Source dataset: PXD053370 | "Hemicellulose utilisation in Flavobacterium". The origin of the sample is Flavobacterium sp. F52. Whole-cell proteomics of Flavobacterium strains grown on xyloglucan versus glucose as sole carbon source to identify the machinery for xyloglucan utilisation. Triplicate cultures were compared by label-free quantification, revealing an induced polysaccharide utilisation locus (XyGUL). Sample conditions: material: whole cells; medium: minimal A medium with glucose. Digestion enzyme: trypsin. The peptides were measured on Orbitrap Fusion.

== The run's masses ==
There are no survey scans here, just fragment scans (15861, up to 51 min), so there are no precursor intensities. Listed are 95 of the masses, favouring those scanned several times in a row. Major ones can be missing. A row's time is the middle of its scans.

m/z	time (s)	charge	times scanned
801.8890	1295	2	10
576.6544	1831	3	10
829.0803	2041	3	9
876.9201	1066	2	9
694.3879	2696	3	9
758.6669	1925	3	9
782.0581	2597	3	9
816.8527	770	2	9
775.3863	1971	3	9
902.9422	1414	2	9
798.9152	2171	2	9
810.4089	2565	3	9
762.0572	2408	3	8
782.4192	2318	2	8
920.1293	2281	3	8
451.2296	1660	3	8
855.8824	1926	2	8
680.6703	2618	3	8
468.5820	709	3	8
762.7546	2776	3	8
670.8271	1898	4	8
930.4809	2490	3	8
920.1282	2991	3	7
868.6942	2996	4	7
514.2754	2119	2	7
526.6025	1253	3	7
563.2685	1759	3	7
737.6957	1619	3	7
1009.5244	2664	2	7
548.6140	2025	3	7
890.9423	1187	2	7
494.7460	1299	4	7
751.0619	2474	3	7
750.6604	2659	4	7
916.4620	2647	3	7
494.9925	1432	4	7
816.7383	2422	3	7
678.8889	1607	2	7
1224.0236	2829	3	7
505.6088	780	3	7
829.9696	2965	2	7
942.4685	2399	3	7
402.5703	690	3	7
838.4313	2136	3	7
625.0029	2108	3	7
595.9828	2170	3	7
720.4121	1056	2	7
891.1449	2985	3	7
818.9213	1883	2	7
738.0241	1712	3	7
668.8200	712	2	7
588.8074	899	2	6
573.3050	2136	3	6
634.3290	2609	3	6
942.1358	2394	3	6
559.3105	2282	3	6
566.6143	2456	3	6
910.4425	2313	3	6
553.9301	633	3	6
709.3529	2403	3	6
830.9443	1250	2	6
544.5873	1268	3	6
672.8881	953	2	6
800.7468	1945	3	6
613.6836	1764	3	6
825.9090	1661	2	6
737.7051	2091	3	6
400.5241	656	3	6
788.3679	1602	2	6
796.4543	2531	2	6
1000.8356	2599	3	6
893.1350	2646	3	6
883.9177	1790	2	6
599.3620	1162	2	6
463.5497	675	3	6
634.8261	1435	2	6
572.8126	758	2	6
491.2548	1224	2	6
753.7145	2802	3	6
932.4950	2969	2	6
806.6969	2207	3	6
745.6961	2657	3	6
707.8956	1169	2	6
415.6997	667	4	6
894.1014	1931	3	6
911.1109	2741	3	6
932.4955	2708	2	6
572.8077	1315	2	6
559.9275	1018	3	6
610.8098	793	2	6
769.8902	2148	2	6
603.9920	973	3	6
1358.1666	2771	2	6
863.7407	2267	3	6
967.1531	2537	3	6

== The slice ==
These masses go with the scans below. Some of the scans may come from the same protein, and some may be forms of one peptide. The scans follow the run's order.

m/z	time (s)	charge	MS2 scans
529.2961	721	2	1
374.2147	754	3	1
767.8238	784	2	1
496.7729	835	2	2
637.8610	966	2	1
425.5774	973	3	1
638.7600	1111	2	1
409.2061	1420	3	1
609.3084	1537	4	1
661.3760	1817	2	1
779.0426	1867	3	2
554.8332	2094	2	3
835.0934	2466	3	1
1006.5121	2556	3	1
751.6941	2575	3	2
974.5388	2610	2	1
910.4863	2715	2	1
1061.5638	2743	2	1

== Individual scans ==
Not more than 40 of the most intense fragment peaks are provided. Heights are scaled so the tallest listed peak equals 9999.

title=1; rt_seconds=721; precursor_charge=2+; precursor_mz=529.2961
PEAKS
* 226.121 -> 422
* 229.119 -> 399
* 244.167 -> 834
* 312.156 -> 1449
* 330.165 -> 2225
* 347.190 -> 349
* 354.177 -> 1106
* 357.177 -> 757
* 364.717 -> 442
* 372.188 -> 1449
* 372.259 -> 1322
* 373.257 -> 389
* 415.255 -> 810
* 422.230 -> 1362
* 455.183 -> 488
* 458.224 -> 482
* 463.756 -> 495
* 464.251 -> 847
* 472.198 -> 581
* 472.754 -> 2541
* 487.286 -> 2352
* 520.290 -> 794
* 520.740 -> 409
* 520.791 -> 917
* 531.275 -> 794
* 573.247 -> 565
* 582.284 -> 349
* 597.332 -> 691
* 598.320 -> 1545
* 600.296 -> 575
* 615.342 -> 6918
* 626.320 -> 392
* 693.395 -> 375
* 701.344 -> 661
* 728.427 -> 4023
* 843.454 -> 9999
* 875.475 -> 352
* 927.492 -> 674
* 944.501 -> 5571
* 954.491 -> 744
Assignments:
843.454: y7
615.342: y5
944.501: y8
728.427: y6
472.754: y8^2
487.286: y4
330.165: b3
598.320: y5-NH3
312.156: b3-H2O
372.188: internal-QDK
422.230: y7^2
372.259: y3
520.791: p-H2O^2 M+1
244.167: y2
520.290: p-H2O^2
357.177: internal-DIQ
597.332: y5-H2O
458.224: internal-TDIQ
364.717: y6^2
229.119: internal-DI
Likeliest peptide: LTDIQDKPK (prob. 99%)

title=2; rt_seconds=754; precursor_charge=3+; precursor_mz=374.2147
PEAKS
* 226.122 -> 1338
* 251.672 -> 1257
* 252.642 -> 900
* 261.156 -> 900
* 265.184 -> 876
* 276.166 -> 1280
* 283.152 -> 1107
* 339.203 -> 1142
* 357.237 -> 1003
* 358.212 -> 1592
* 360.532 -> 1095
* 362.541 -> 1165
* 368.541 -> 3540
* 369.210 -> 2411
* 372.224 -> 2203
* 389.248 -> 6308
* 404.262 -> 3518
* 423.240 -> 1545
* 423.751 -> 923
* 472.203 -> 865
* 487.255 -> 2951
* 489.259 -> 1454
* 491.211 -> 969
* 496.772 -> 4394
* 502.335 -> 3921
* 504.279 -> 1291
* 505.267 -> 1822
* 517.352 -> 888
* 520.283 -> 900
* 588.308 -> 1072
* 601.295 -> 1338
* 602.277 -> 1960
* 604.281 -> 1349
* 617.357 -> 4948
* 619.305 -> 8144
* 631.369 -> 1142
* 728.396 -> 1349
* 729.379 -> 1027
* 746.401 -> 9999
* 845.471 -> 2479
Assignments:
746.401: y6
619.305: b5
389.248: y3
617.357: y5
496.772: y8^2
502.335: y4
368.541: p-NH3^3
487.255: b4-NH3
845.471: y7
372.224: y3-NH3
602.277: b5-NH3
358.212: b3-NH3
423.240: y7^2
728.396: y6-H2O
601.295: b5-H2O
504.279: b4
276.166: b2
251.672: y4^2
729.379: y6-NH3
491.211: internal-FVED
252.642: b4^2
472.203: internal-EDIN
Likeliest peptide: KFVEDINKK (prob. 99%)

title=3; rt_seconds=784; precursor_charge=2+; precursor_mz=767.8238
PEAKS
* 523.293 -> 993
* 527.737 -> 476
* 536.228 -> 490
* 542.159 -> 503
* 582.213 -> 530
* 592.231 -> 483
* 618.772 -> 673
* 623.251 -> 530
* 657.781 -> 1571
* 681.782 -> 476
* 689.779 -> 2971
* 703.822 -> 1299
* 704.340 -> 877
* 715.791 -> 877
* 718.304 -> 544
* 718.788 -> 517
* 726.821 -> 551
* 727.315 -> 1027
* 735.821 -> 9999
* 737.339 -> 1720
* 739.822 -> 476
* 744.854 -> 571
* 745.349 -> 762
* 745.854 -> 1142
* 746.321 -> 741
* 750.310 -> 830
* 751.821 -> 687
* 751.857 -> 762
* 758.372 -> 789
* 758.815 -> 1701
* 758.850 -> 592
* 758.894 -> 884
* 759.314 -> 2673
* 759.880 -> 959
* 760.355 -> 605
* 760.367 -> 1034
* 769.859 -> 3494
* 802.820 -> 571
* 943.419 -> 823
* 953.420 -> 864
Assignments:
759.314: p-NH3^2
758.815: p-H2O^2
Likeliest peptide: NEEYQGYDM(ox)KNK (prob. 60%)

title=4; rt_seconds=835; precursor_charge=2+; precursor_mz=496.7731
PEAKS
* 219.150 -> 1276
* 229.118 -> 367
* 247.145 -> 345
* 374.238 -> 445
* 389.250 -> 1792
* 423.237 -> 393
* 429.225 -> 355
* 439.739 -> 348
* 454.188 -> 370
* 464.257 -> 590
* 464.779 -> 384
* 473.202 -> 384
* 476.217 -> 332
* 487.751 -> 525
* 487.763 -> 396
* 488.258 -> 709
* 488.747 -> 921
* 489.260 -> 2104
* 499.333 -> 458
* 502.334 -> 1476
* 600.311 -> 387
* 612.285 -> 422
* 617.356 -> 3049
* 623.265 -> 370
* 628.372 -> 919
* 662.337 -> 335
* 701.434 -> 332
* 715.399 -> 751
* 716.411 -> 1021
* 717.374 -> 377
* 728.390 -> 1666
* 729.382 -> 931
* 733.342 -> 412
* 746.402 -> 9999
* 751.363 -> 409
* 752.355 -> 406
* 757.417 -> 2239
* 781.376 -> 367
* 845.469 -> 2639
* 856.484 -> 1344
Compared with scan 2, the neutral mass is about 128.09 Da lighter. Shared peaks include scan 2's y3, y4, y5, y6, y7 and y7^2.
Assignments:
746.402: y6
617.356: y5
845.469: y7
389.250: y3
728.390: y6-H2O
502.334: y4
219.150: a2
729.382: y6-NH3
488.258: p-NH3^2
487.763: p-H2O^2
423.237: y7^2
473.202: b4-H2O
229.118: internal-VE
247.145: b2
Likeliest peptide: FVEDINKK (prob. 99%)

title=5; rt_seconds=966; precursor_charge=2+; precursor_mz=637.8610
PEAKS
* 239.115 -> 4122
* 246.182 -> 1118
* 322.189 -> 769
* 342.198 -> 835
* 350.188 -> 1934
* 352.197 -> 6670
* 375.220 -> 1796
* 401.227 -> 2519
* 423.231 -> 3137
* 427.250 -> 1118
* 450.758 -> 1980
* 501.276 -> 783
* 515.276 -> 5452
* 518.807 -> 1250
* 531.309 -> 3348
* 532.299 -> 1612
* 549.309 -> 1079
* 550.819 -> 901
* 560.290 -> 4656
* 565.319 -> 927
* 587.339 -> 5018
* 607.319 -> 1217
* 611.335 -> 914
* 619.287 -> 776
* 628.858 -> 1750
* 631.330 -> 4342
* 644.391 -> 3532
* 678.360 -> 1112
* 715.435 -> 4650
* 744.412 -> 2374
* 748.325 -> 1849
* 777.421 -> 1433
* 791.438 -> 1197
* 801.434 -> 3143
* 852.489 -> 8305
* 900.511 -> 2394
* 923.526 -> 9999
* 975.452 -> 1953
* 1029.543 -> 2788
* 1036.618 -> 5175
Assignments:
923.526: y9
852.489: y8
352.197: b3
515.276: b10^2
1036.618: y10
587.339: y11^2
560.290: b5
715.435: y7
631.330: b6
239.115: b2
644.391: y6
531.309: y5
801.434: b8
423.231: b4
1029.543: b10
401.227: b8^2
900.511: b9
744.412: b7
450.758: b9^2
375.220: y3
628.858: p-H2O^2
532.299: a5
518.807: y10^2
246.182: y2
322.189: internal-HLA
Likeliest peptide: THLAHAIGVEVK (prob. 99%)

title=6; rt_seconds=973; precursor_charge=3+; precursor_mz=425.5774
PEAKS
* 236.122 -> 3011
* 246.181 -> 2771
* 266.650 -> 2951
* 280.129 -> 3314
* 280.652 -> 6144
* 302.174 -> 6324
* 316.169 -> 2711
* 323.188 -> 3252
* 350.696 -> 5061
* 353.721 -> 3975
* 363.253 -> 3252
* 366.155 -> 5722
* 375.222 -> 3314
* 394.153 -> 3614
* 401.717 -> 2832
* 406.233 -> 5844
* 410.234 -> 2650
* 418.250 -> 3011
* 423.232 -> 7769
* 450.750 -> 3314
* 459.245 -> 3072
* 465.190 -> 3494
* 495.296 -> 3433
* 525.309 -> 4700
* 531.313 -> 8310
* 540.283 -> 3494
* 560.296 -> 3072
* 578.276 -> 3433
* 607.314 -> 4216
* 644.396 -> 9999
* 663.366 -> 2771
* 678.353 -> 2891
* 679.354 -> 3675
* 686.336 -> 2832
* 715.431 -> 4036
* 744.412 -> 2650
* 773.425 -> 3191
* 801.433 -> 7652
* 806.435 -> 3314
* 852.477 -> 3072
Same neutral mass as scan 5, in a different charge state and at about the same time. Shared peaks include scan 5's b8, b9^2, y2, y3, y5, y6, y7 and y8.
Assignments:
644.396: y6
531.313: y5
423.232: b4
801.433: b8
280.652: b5^2
715.431: y7
375.222: y3
450.750: b9^2
459.245: internal-HLAH
560.296: b5
852.477: y8
246.181: y2
316.169: b6^2
744.412: b7
Likeliest peptide: THLAHAIGVEVK (prob. 98%)

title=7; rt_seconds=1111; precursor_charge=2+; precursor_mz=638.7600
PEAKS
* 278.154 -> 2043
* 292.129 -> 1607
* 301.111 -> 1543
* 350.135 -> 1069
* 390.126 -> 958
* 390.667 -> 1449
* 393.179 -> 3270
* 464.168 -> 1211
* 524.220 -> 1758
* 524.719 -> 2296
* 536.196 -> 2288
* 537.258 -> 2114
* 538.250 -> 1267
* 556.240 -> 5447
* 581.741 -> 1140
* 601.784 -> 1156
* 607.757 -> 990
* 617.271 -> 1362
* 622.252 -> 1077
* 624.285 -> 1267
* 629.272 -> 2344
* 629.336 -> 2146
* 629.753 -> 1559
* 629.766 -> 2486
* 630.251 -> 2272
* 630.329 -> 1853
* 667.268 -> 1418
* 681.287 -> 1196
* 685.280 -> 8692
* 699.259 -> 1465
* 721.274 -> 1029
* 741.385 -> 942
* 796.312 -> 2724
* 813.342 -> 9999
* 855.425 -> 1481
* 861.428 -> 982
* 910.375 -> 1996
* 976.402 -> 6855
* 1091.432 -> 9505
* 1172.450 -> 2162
Assignments:
556.240: y4
393.179: y3
536.196: b4
630.251: p-NH3^2
278.154: y2
629.753: p-H2O^2
581.741: y9^2
721.274: b6
Likeliest peptide: NEEYQGYDMK (prob. 95%)

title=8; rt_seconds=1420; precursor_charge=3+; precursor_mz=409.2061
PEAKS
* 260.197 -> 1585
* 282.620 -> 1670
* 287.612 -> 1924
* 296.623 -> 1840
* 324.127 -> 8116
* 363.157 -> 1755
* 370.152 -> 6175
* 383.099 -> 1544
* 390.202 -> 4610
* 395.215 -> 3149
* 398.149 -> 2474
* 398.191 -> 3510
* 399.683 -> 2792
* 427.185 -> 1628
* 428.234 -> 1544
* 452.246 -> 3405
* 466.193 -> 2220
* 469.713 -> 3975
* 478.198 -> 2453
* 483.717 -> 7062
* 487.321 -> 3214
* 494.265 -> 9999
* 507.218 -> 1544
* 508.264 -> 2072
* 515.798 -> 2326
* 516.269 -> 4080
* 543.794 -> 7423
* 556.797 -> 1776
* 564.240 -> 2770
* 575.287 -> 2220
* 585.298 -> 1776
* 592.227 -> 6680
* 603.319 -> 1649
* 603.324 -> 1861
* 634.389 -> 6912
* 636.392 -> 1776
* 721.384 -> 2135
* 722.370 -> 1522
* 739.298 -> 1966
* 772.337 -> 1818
Assignments:
324.127: b3
483.717: b8^2
634.389: y5
592.227: b5
370.152: b6^2
390.202: y9^3
516.269: y8^2
487.321: y4
398.149: internal-HEM
739.298: b6
287.612: b5-H2O^2
296.623: b5^2
260.197: y2
Likeliest peptide: GHEMHFLNIK (prob. 98%)

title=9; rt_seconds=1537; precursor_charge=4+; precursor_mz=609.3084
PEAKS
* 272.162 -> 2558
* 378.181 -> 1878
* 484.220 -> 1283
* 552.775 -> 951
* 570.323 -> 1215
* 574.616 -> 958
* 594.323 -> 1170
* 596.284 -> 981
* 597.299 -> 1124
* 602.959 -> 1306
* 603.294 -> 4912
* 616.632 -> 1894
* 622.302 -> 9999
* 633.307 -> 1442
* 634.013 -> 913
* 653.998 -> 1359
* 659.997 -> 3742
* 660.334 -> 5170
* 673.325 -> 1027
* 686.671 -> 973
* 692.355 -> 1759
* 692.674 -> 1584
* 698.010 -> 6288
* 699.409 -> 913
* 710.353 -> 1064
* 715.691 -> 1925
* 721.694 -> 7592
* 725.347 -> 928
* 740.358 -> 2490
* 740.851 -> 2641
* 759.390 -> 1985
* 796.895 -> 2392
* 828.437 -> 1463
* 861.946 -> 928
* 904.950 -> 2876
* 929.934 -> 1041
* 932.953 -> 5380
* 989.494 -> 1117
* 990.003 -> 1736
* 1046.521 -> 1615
Assignments:
622.302: y17^3
721.694: y20^3
698.010: y19^3
932.953: y17^2
660.334: y18^3 M+1
603.294: y16^3
659.997: y18^3
272.162: b3
740.358: y13^2
796.895: y14^2
759.390: y21^3
378.181: y3
990.003: y18^2 M+1
1046.521: y19^2
828.437: y7
570.323: b6
989.494: y18^2
710.353: y6-NH3
Likeliest peptide: ASLANIGSQIGDRDHATVLHAC(cam)K (prob. 90%)

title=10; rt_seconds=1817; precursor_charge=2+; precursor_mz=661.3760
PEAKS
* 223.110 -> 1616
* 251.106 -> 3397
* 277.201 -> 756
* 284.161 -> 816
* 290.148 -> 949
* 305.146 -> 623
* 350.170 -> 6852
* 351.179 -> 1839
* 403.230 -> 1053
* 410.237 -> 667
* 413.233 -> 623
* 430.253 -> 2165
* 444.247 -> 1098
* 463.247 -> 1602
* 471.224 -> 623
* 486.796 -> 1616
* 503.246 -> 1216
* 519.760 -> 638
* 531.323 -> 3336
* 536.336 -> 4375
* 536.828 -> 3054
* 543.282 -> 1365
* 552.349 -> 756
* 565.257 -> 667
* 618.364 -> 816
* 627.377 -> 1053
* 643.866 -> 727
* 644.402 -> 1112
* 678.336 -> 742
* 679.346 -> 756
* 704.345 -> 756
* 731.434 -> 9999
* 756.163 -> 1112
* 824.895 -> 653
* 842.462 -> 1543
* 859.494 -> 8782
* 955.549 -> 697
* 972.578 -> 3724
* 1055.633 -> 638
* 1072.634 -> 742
Assignments:
731.434: y6
859.494: y7
350.170: b3
536.336: y9^2
972.578: y8
251.106: b2
531.323: y4
430.253: y7^2
223.110: a2
486.796: y8^2
463.247: b4
842.462: y7-NH3
644.402: y5
403.230: y3
627.377: y5-NH3
290.148: y2
678.336: b6
955.549: y8-NH3
Likeliest peptide: SYVLQSLKIDR (prob. 99%)

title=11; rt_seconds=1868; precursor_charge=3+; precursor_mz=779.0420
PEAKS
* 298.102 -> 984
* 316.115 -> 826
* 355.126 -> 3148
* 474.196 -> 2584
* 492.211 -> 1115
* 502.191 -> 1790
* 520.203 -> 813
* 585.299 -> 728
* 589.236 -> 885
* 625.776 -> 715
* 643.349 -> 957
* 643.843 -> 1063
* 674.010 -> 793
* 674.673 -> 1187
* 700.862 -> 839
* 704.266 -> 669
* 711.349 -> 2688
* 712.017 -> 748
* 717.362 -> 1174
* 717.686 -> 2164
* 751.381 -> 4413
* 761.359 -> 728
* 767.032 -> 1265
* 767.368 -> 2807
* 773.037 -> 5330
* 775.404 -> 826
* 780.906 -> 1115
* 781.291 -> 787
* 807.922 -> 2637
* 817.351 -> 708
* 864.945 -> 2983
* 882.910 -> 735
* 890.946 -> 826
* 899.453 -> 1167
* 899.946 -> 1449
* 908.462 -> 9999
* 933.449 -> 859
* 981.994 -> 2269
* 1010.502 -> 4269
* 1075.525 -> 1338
Assignments:
908.462: y16^2
773.037: p-H2O^3
751.381: y13^2
1010.502: y18^2
355.126: b4-H2O
864.945: y15^2
807.922: y14^2
981.994: y17^2
502.191: b5-H2O
899.946: y16-NH3^2
899.453: y16-H2O^2
298.102: b3-H2O
643.349: y11^2
700.862: y12^2
316.115: b3
520.203: b5
674.010: y18^3
Likeliest peptide: EGEGFSNLTDEEFKHNVALAK (prob. 90%)

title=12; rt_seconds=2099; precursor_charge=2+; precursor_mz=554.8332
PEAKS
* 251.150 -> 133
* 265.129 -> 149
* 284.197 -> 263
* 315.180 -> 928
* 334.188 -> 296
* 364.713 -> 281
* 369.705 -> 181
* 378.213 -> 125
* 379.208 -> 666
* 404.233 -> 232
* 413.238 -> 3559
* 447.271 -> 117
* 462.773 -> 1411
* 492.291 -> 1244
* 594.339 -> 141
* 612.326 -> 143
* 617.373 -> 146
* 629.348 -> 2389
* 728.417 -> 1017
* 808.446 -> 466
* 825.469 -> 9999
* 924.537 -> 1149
Assignments:
825.469: y7
413.238: y7^2
629.348: y5
462.773: y8^2
492.291: y4
924.537: y8
728.417: y6
315.180: y5^2
379.208: y3
808.446: y7-NH3
334.188: internal-PVH
364.713: y6^2
284.197: b3
617.373: b6
612.326: y5-NH3
594.339: internal-PVHLF
251.150: internal-HL
447.271: internal-PVHL
Likeliest peptide: AIVPVHLFGR (prob. 99%)

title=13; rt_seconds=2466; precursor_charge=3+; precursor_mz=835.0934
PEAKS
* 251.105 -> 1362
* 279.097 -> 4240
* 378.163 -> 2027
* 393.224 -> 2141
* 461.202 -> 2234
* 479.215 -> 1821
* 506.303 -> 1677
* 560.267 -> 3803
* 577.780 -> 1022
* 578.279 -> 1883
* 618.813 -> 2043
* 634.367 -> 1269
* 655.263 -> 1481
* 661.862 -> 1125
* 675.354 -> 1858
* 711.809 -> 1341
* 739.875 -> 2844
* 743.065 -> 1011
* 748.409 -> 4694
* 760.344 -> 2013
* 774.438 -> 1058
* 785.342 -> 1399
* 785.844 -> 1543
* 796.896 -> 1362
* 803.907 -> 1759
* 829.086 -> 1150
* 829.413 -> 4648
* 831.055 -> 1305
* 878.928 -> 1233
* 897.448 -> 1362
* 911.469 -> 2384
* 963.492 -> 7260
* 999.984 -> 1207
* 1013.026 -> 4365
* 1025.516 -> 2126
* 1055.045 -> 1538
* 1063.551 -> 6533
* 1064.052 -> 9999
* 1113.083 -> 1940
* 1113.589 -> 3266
Assignments:
1064.052: y17^2 M+1
963.492: y15^2
1063.551: y17^2
748.409: y6
829.413: p-NH3^3
1013.026: y16^2
279.097: b2
560.267: b5-H2O
1113.589: y18^2 M+1
739.875: b12^2
911.469: y7
461.202: b4-H2O
393.224: y3
1025.516: y8
618.813: b10^2
378.163: b3
1113.083: y18^2
578.279: b5
675.354: b11^2
479.215: b4
803.907: y13^2
506.303: y4
1055.045: y17-NH3^2
251.105: a2
796.896: b13^2
897.448: b7
634.367: y5
829.086: p-H2O^3
577.780: y9^2
Likeliest peptide: YN(deam)VTVYRPELIENYNQIFAR (prob. 95%)

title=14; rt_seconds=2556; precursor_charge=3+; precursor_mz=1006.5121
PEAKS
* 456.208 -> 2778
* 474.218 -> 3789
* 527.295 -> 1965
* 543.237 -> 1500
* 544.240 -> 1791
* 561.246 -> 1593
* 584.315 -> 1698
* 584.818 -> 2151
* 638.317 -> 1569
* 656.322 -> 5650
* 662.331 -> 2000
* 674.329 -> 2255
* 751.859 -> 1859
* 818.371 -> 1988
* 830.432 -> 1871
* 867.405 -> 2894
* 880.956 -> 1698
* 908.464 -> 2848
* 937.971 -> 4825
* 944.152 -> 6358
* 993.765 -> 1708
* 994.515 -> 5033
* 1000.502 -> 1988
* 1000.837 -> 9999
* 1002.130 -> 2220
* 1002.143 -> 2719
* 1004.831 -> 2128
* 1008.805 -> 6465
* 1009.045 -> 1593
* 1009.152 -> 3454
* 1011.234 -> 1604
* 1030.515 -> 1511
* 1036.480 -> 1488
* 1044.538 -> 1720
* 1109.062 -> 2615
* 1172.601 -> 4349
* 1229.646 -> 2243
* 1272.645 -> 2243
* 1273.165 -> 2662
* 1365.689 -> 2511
Assignments:
1000.837: p-NH3^3
656.322: b7-H2O
994.515: y17^2
937.971: y16^2
1172.601: y20^2
474.218: b5
456.208: b5-H2O
1365.689: y24^2
674.329: b7
1272.645: y22^2
584.818: y10^2 M+1
1000.502: p-H2O^3
527.295: y9^2
584.315: y10^2
561.246: b6
1030.515: b10
543.237: b6-H2O
Likeliest peptide: STVDASIQEVLDTNTYINGPLVHQFQK (prob. 90%)

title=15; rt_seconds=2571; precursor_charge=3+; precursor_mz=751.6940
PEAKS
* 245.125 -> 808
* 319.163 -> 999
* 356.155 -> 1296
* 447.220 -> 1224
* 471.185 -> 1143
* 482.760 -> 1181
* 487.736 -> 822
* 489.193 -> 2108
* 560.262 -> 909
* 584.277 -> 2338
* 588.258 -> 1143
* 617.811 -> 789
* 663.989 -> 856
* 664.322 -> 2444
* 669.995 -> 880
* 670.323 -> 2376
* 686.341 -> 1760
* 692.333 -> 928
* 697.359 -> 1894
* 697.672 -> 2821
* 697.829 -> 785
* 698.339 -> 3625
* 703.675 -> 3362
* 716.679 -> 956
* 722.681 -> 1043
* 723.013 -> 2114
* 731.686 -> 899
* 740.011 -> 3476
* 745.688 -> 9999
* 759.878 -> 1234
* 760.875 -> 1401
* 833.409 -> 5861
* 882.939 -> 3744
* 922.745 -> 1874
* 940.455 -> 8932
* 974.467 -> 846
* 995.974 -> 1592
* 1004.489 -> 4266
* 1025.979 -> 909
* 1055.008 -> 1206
Assignments:
745.688: p-H2O^3
940.455: y15^2
833.409: y13^2
1004.489: y16^2
882.939: y14^2
703.675: y17^3
584.277: y5
723.013: y18^3 M+1
489.193: b5
697.359: y6
686.341: y11^2
995.974: y16-NH3^2
356.155: b4-H2O
759.878: y12^2
447.220: y4
1055.008: y17^2
471.185: b5-H2O
588.258: b6
722.681: y18^3
319.163: y3
560.262: a6
669.995: y16^3
974.467: y8
487.736: y8^2
617.811: y10^2
Likeliest peptide: SGTQDVFFHIFNYLHQN(deam)GK (prob. 95%)

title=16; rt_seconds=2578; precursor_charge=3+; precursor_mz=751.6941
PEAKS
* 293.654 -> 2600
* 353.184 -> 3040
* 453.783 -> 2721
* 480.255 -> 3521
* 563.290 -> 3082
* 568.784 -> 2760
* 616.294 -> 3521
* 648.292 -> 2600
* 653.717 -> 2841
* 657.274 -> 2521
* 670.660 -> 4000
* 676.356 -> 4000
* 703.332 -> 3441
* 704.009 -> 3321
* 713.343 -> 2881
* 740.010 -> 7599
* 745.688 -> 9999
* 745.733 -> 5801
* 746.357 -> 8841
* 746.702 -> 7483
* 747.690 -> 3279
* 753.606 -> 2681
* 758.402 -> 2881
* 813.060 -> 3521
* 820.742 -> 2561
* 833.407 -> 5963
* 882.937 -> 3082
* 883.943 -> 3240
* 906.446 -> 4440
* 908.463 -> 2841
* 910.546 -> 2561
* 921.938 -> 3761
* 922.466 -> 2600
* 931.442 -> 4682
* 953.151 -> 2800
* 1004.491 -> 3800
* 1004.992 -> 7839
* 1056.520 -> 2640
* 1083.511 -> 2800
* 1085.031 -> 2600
Assignments:
745.688: p-H2O^3
1004.992: y16^2 M+1
833.407: y13^2
931.442: y15-H2O^2
1004.491: y16^2
882.937: y14^2
1083.511: y18^2
Likeliest peptide: SGTQDVFFHIFNYLHQN(deam)GK (prob. 30%)

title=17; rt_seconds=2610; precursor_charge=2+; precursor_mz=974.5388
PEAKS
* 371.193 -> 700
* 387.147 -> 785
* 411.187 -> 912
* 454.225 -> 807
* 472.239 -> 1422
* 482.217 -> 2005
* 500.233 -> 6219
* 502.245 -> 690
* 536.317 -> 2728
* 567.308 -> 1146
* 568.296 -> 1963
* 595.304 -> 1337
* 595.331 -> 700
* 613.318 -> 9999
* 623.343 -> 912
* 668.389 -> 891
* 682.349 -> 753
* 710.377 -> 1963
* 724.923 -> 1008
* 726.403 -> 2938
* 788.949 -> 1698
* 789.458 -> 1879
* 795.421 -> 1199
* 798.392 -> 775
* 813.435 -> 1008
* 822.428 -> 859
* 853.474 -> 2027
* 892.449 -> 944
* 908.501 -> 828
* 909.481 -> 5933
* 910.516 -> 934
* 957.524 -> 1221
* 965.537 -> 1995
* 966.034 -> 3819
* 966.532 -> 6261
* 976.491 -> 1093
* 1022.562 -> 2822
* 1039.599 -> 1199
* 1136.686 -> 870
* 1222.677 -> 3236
Assignments:
613.318: b6
966.532: p-NH3^2 M+1
500.233: b5
909.481: y8
966.034: p-NH3^2
1222.677: y11
726.403: b7
1022.562: y9
536.317: y4
853.474: y16^2
482.217: b5-H2O
965.537: p-H2O^2
710.377: y6
789.458: y15^2 M+1
788.949: y15^2
472.239: a5
595.304: b6-H2O
795.421: b8-H2O
1039.599: b10
724.923: y13^2
813.435: b8
892.449: y8-NH3
411.187: b4-H2O
623.343: y5
668.389: y12^2
908.501: b9-H2O
371.193: internal-LEGA
Likeliest peptide: ELEGAIISLIAQSSFNKK (prob. 99%)

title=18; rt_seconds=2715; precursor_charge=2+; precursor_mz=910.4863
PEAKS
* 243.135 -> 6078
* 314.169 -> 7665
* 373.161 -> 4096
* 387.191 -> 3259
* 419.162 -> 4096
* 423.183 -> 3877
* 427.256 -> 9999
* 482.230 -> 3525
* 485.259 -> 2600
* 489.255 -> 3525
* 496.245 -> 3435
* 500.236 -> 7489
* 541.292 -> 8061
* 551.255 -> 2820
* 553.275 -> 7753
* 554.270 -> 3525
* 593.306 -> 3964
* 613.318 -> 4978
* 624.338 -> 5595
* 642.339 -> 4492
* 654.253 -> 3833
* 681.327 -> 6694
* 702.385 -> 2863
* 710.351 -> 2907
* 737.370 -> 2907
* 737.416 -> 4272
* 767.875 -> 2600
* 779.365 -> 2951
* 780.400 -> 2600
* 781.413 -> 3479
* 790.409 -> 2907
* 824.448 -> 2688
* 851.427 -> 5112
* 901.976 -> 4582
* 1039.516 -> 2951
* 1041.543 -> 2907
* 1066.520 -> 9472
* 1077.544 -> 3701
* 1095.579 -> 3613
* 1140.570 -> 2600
Assignments:
500.236: b5
243.135: b2
613.318: b6
901.976: p-NH3^2
1077.544: y10-NH3
482.230: b5-H2O
710.351: y6
Likeliest peptide: ELEGAIISLIAQSSFNK (prob. 90%)

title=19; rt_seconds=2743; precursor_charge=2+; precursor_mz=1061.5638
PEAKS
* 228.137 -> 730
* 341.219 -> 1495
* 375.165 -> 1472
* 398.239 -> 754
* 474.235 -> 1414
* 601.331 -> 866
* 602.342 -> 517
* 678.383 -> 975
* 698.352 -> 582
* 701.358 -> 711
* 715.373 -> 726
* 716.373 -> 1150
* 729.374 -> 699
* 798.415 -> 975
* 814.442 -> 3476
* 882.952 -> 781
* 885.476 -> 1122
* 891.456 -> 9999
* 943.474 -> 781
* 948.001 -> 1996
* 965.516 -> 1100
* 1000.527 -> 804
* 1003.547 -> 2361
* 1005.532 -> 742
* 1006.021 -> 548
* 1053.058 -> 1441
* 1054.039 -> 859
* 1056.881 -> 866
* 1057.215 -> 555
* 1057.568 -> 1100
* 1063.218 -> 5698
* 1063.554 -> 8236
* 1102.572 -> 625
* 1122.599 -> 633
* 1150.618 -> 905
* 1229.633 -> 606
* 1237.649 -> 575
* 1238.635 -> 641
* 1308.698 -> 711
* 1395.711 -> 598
Assignments:
891.456: y16^2
814.442: b7
948.001: y17^2
341.219: b3
375.165: internal-PYN
1053.058: p-NH3^2
474.235: internal-PYNV
885.476: b8
601.331: b5
882.952: y16-NH3^2
228.137: b2
715.373: b6
1308.698: y12
698.352: b6-NH3
1237.649: y11
Likeliest peptide: INIPYNVAAFPVELM(ox)SLSK (prob. 90%)

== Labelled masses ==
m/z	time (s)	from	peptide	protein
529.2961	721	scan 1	LTDIQDKPK	Putative ATPase (A0A444W0E2)
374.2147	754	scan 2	KFVEDINKK	dnaA
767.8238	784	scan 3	NEEYQGYDM(ox)KNK (uncertain)	DNA-binding transcriptional regulator, AcrR family (A0AAC9D4Z9), if the peptide is right
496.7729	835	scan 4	FVEDINKK	dnaA
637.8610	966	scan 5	THLAHAIGVEVK	dnaA
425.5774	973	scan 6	THLAHAIGVEVK	dnaA
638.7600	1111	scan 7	NEEYQGYDMK	DNA-binding transcriptional regulator, AcrR family (A0AAC9D4Z9)
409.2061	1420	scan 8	GHEMHFLNIK	rimK
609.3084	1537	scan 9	ASLANIGSQIGDRDHATVLHAC(cam)K	dnaA
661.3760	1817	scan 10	SYVLQSLKIDR	DNA-binding transcriptional regulator, AcrR family (A0AAC9D4Z9)
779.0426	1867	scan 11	EGEGFSNLTDEEFKHNVALAK	-
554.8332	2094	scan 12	AIVPVHLFGR	DegT/DnrJ/EryC1/StrS aminotransferase (A0A444W1N8)
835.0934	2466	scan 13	YN(deam)VTVYRPELIENYNQIFAR	-
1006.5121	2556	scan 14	STVDASIQEVLDTNTYINGPLVHQFQK	DegT/DnrJ/EryC1/StrS aminotransferase (A0A444W1N8)
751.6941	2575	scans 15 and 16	SGTQDVFFHIFNYLHQN(deam)GK	dnaA
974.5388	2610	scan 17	ELEGAIISLIAQSSFNKK	dnaA
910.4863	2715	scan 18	ELEGAIISLIAQSSFNK	dnaA
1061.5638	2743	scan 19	INIPYNVAAFPVELM(ox)SLSK	Putative ATPase (A0A444W0E2)

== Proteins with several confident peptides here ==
- Scans 1 and 19: 2 peptides of Putative ATPase (NU08_1500, A0A444W0E2, Flavobacterium anhuiense). These scans cover residues 107-125 and 249-257 of its 505 residues.
- Scans 2, 4, 5, 6, 9, 15, 17 and 18: 7 peptides of Chromosomal replication initiator protein DnaA (dnaA, A0A1G5I4A6, Flavobacterium anhuiense). These scans cover residues 187-198, 252-270, 343-360, 428-450 and 464-472 of its 475 residues. Scan 16 may belong here too.
- Scans 7 and 10: 2 peptides of DNA-binding transcriptional regulator, AcrR family (BB050_02440, A0AAC9D4Z9, Flavobacterium anhuiense). These scans cover residues 74-83 and 102-112 of its 219 residues. Scan 3 may belong here too.
- Scans 12 and 14: 2 peptides of DegT/DnrJ/EryC1/StrS aminotransferase (NU08_1484, A0A444W1N8, Flavobacterium anhuiense). These scans cover residues 18-44 and 128-137 of its 377 residues.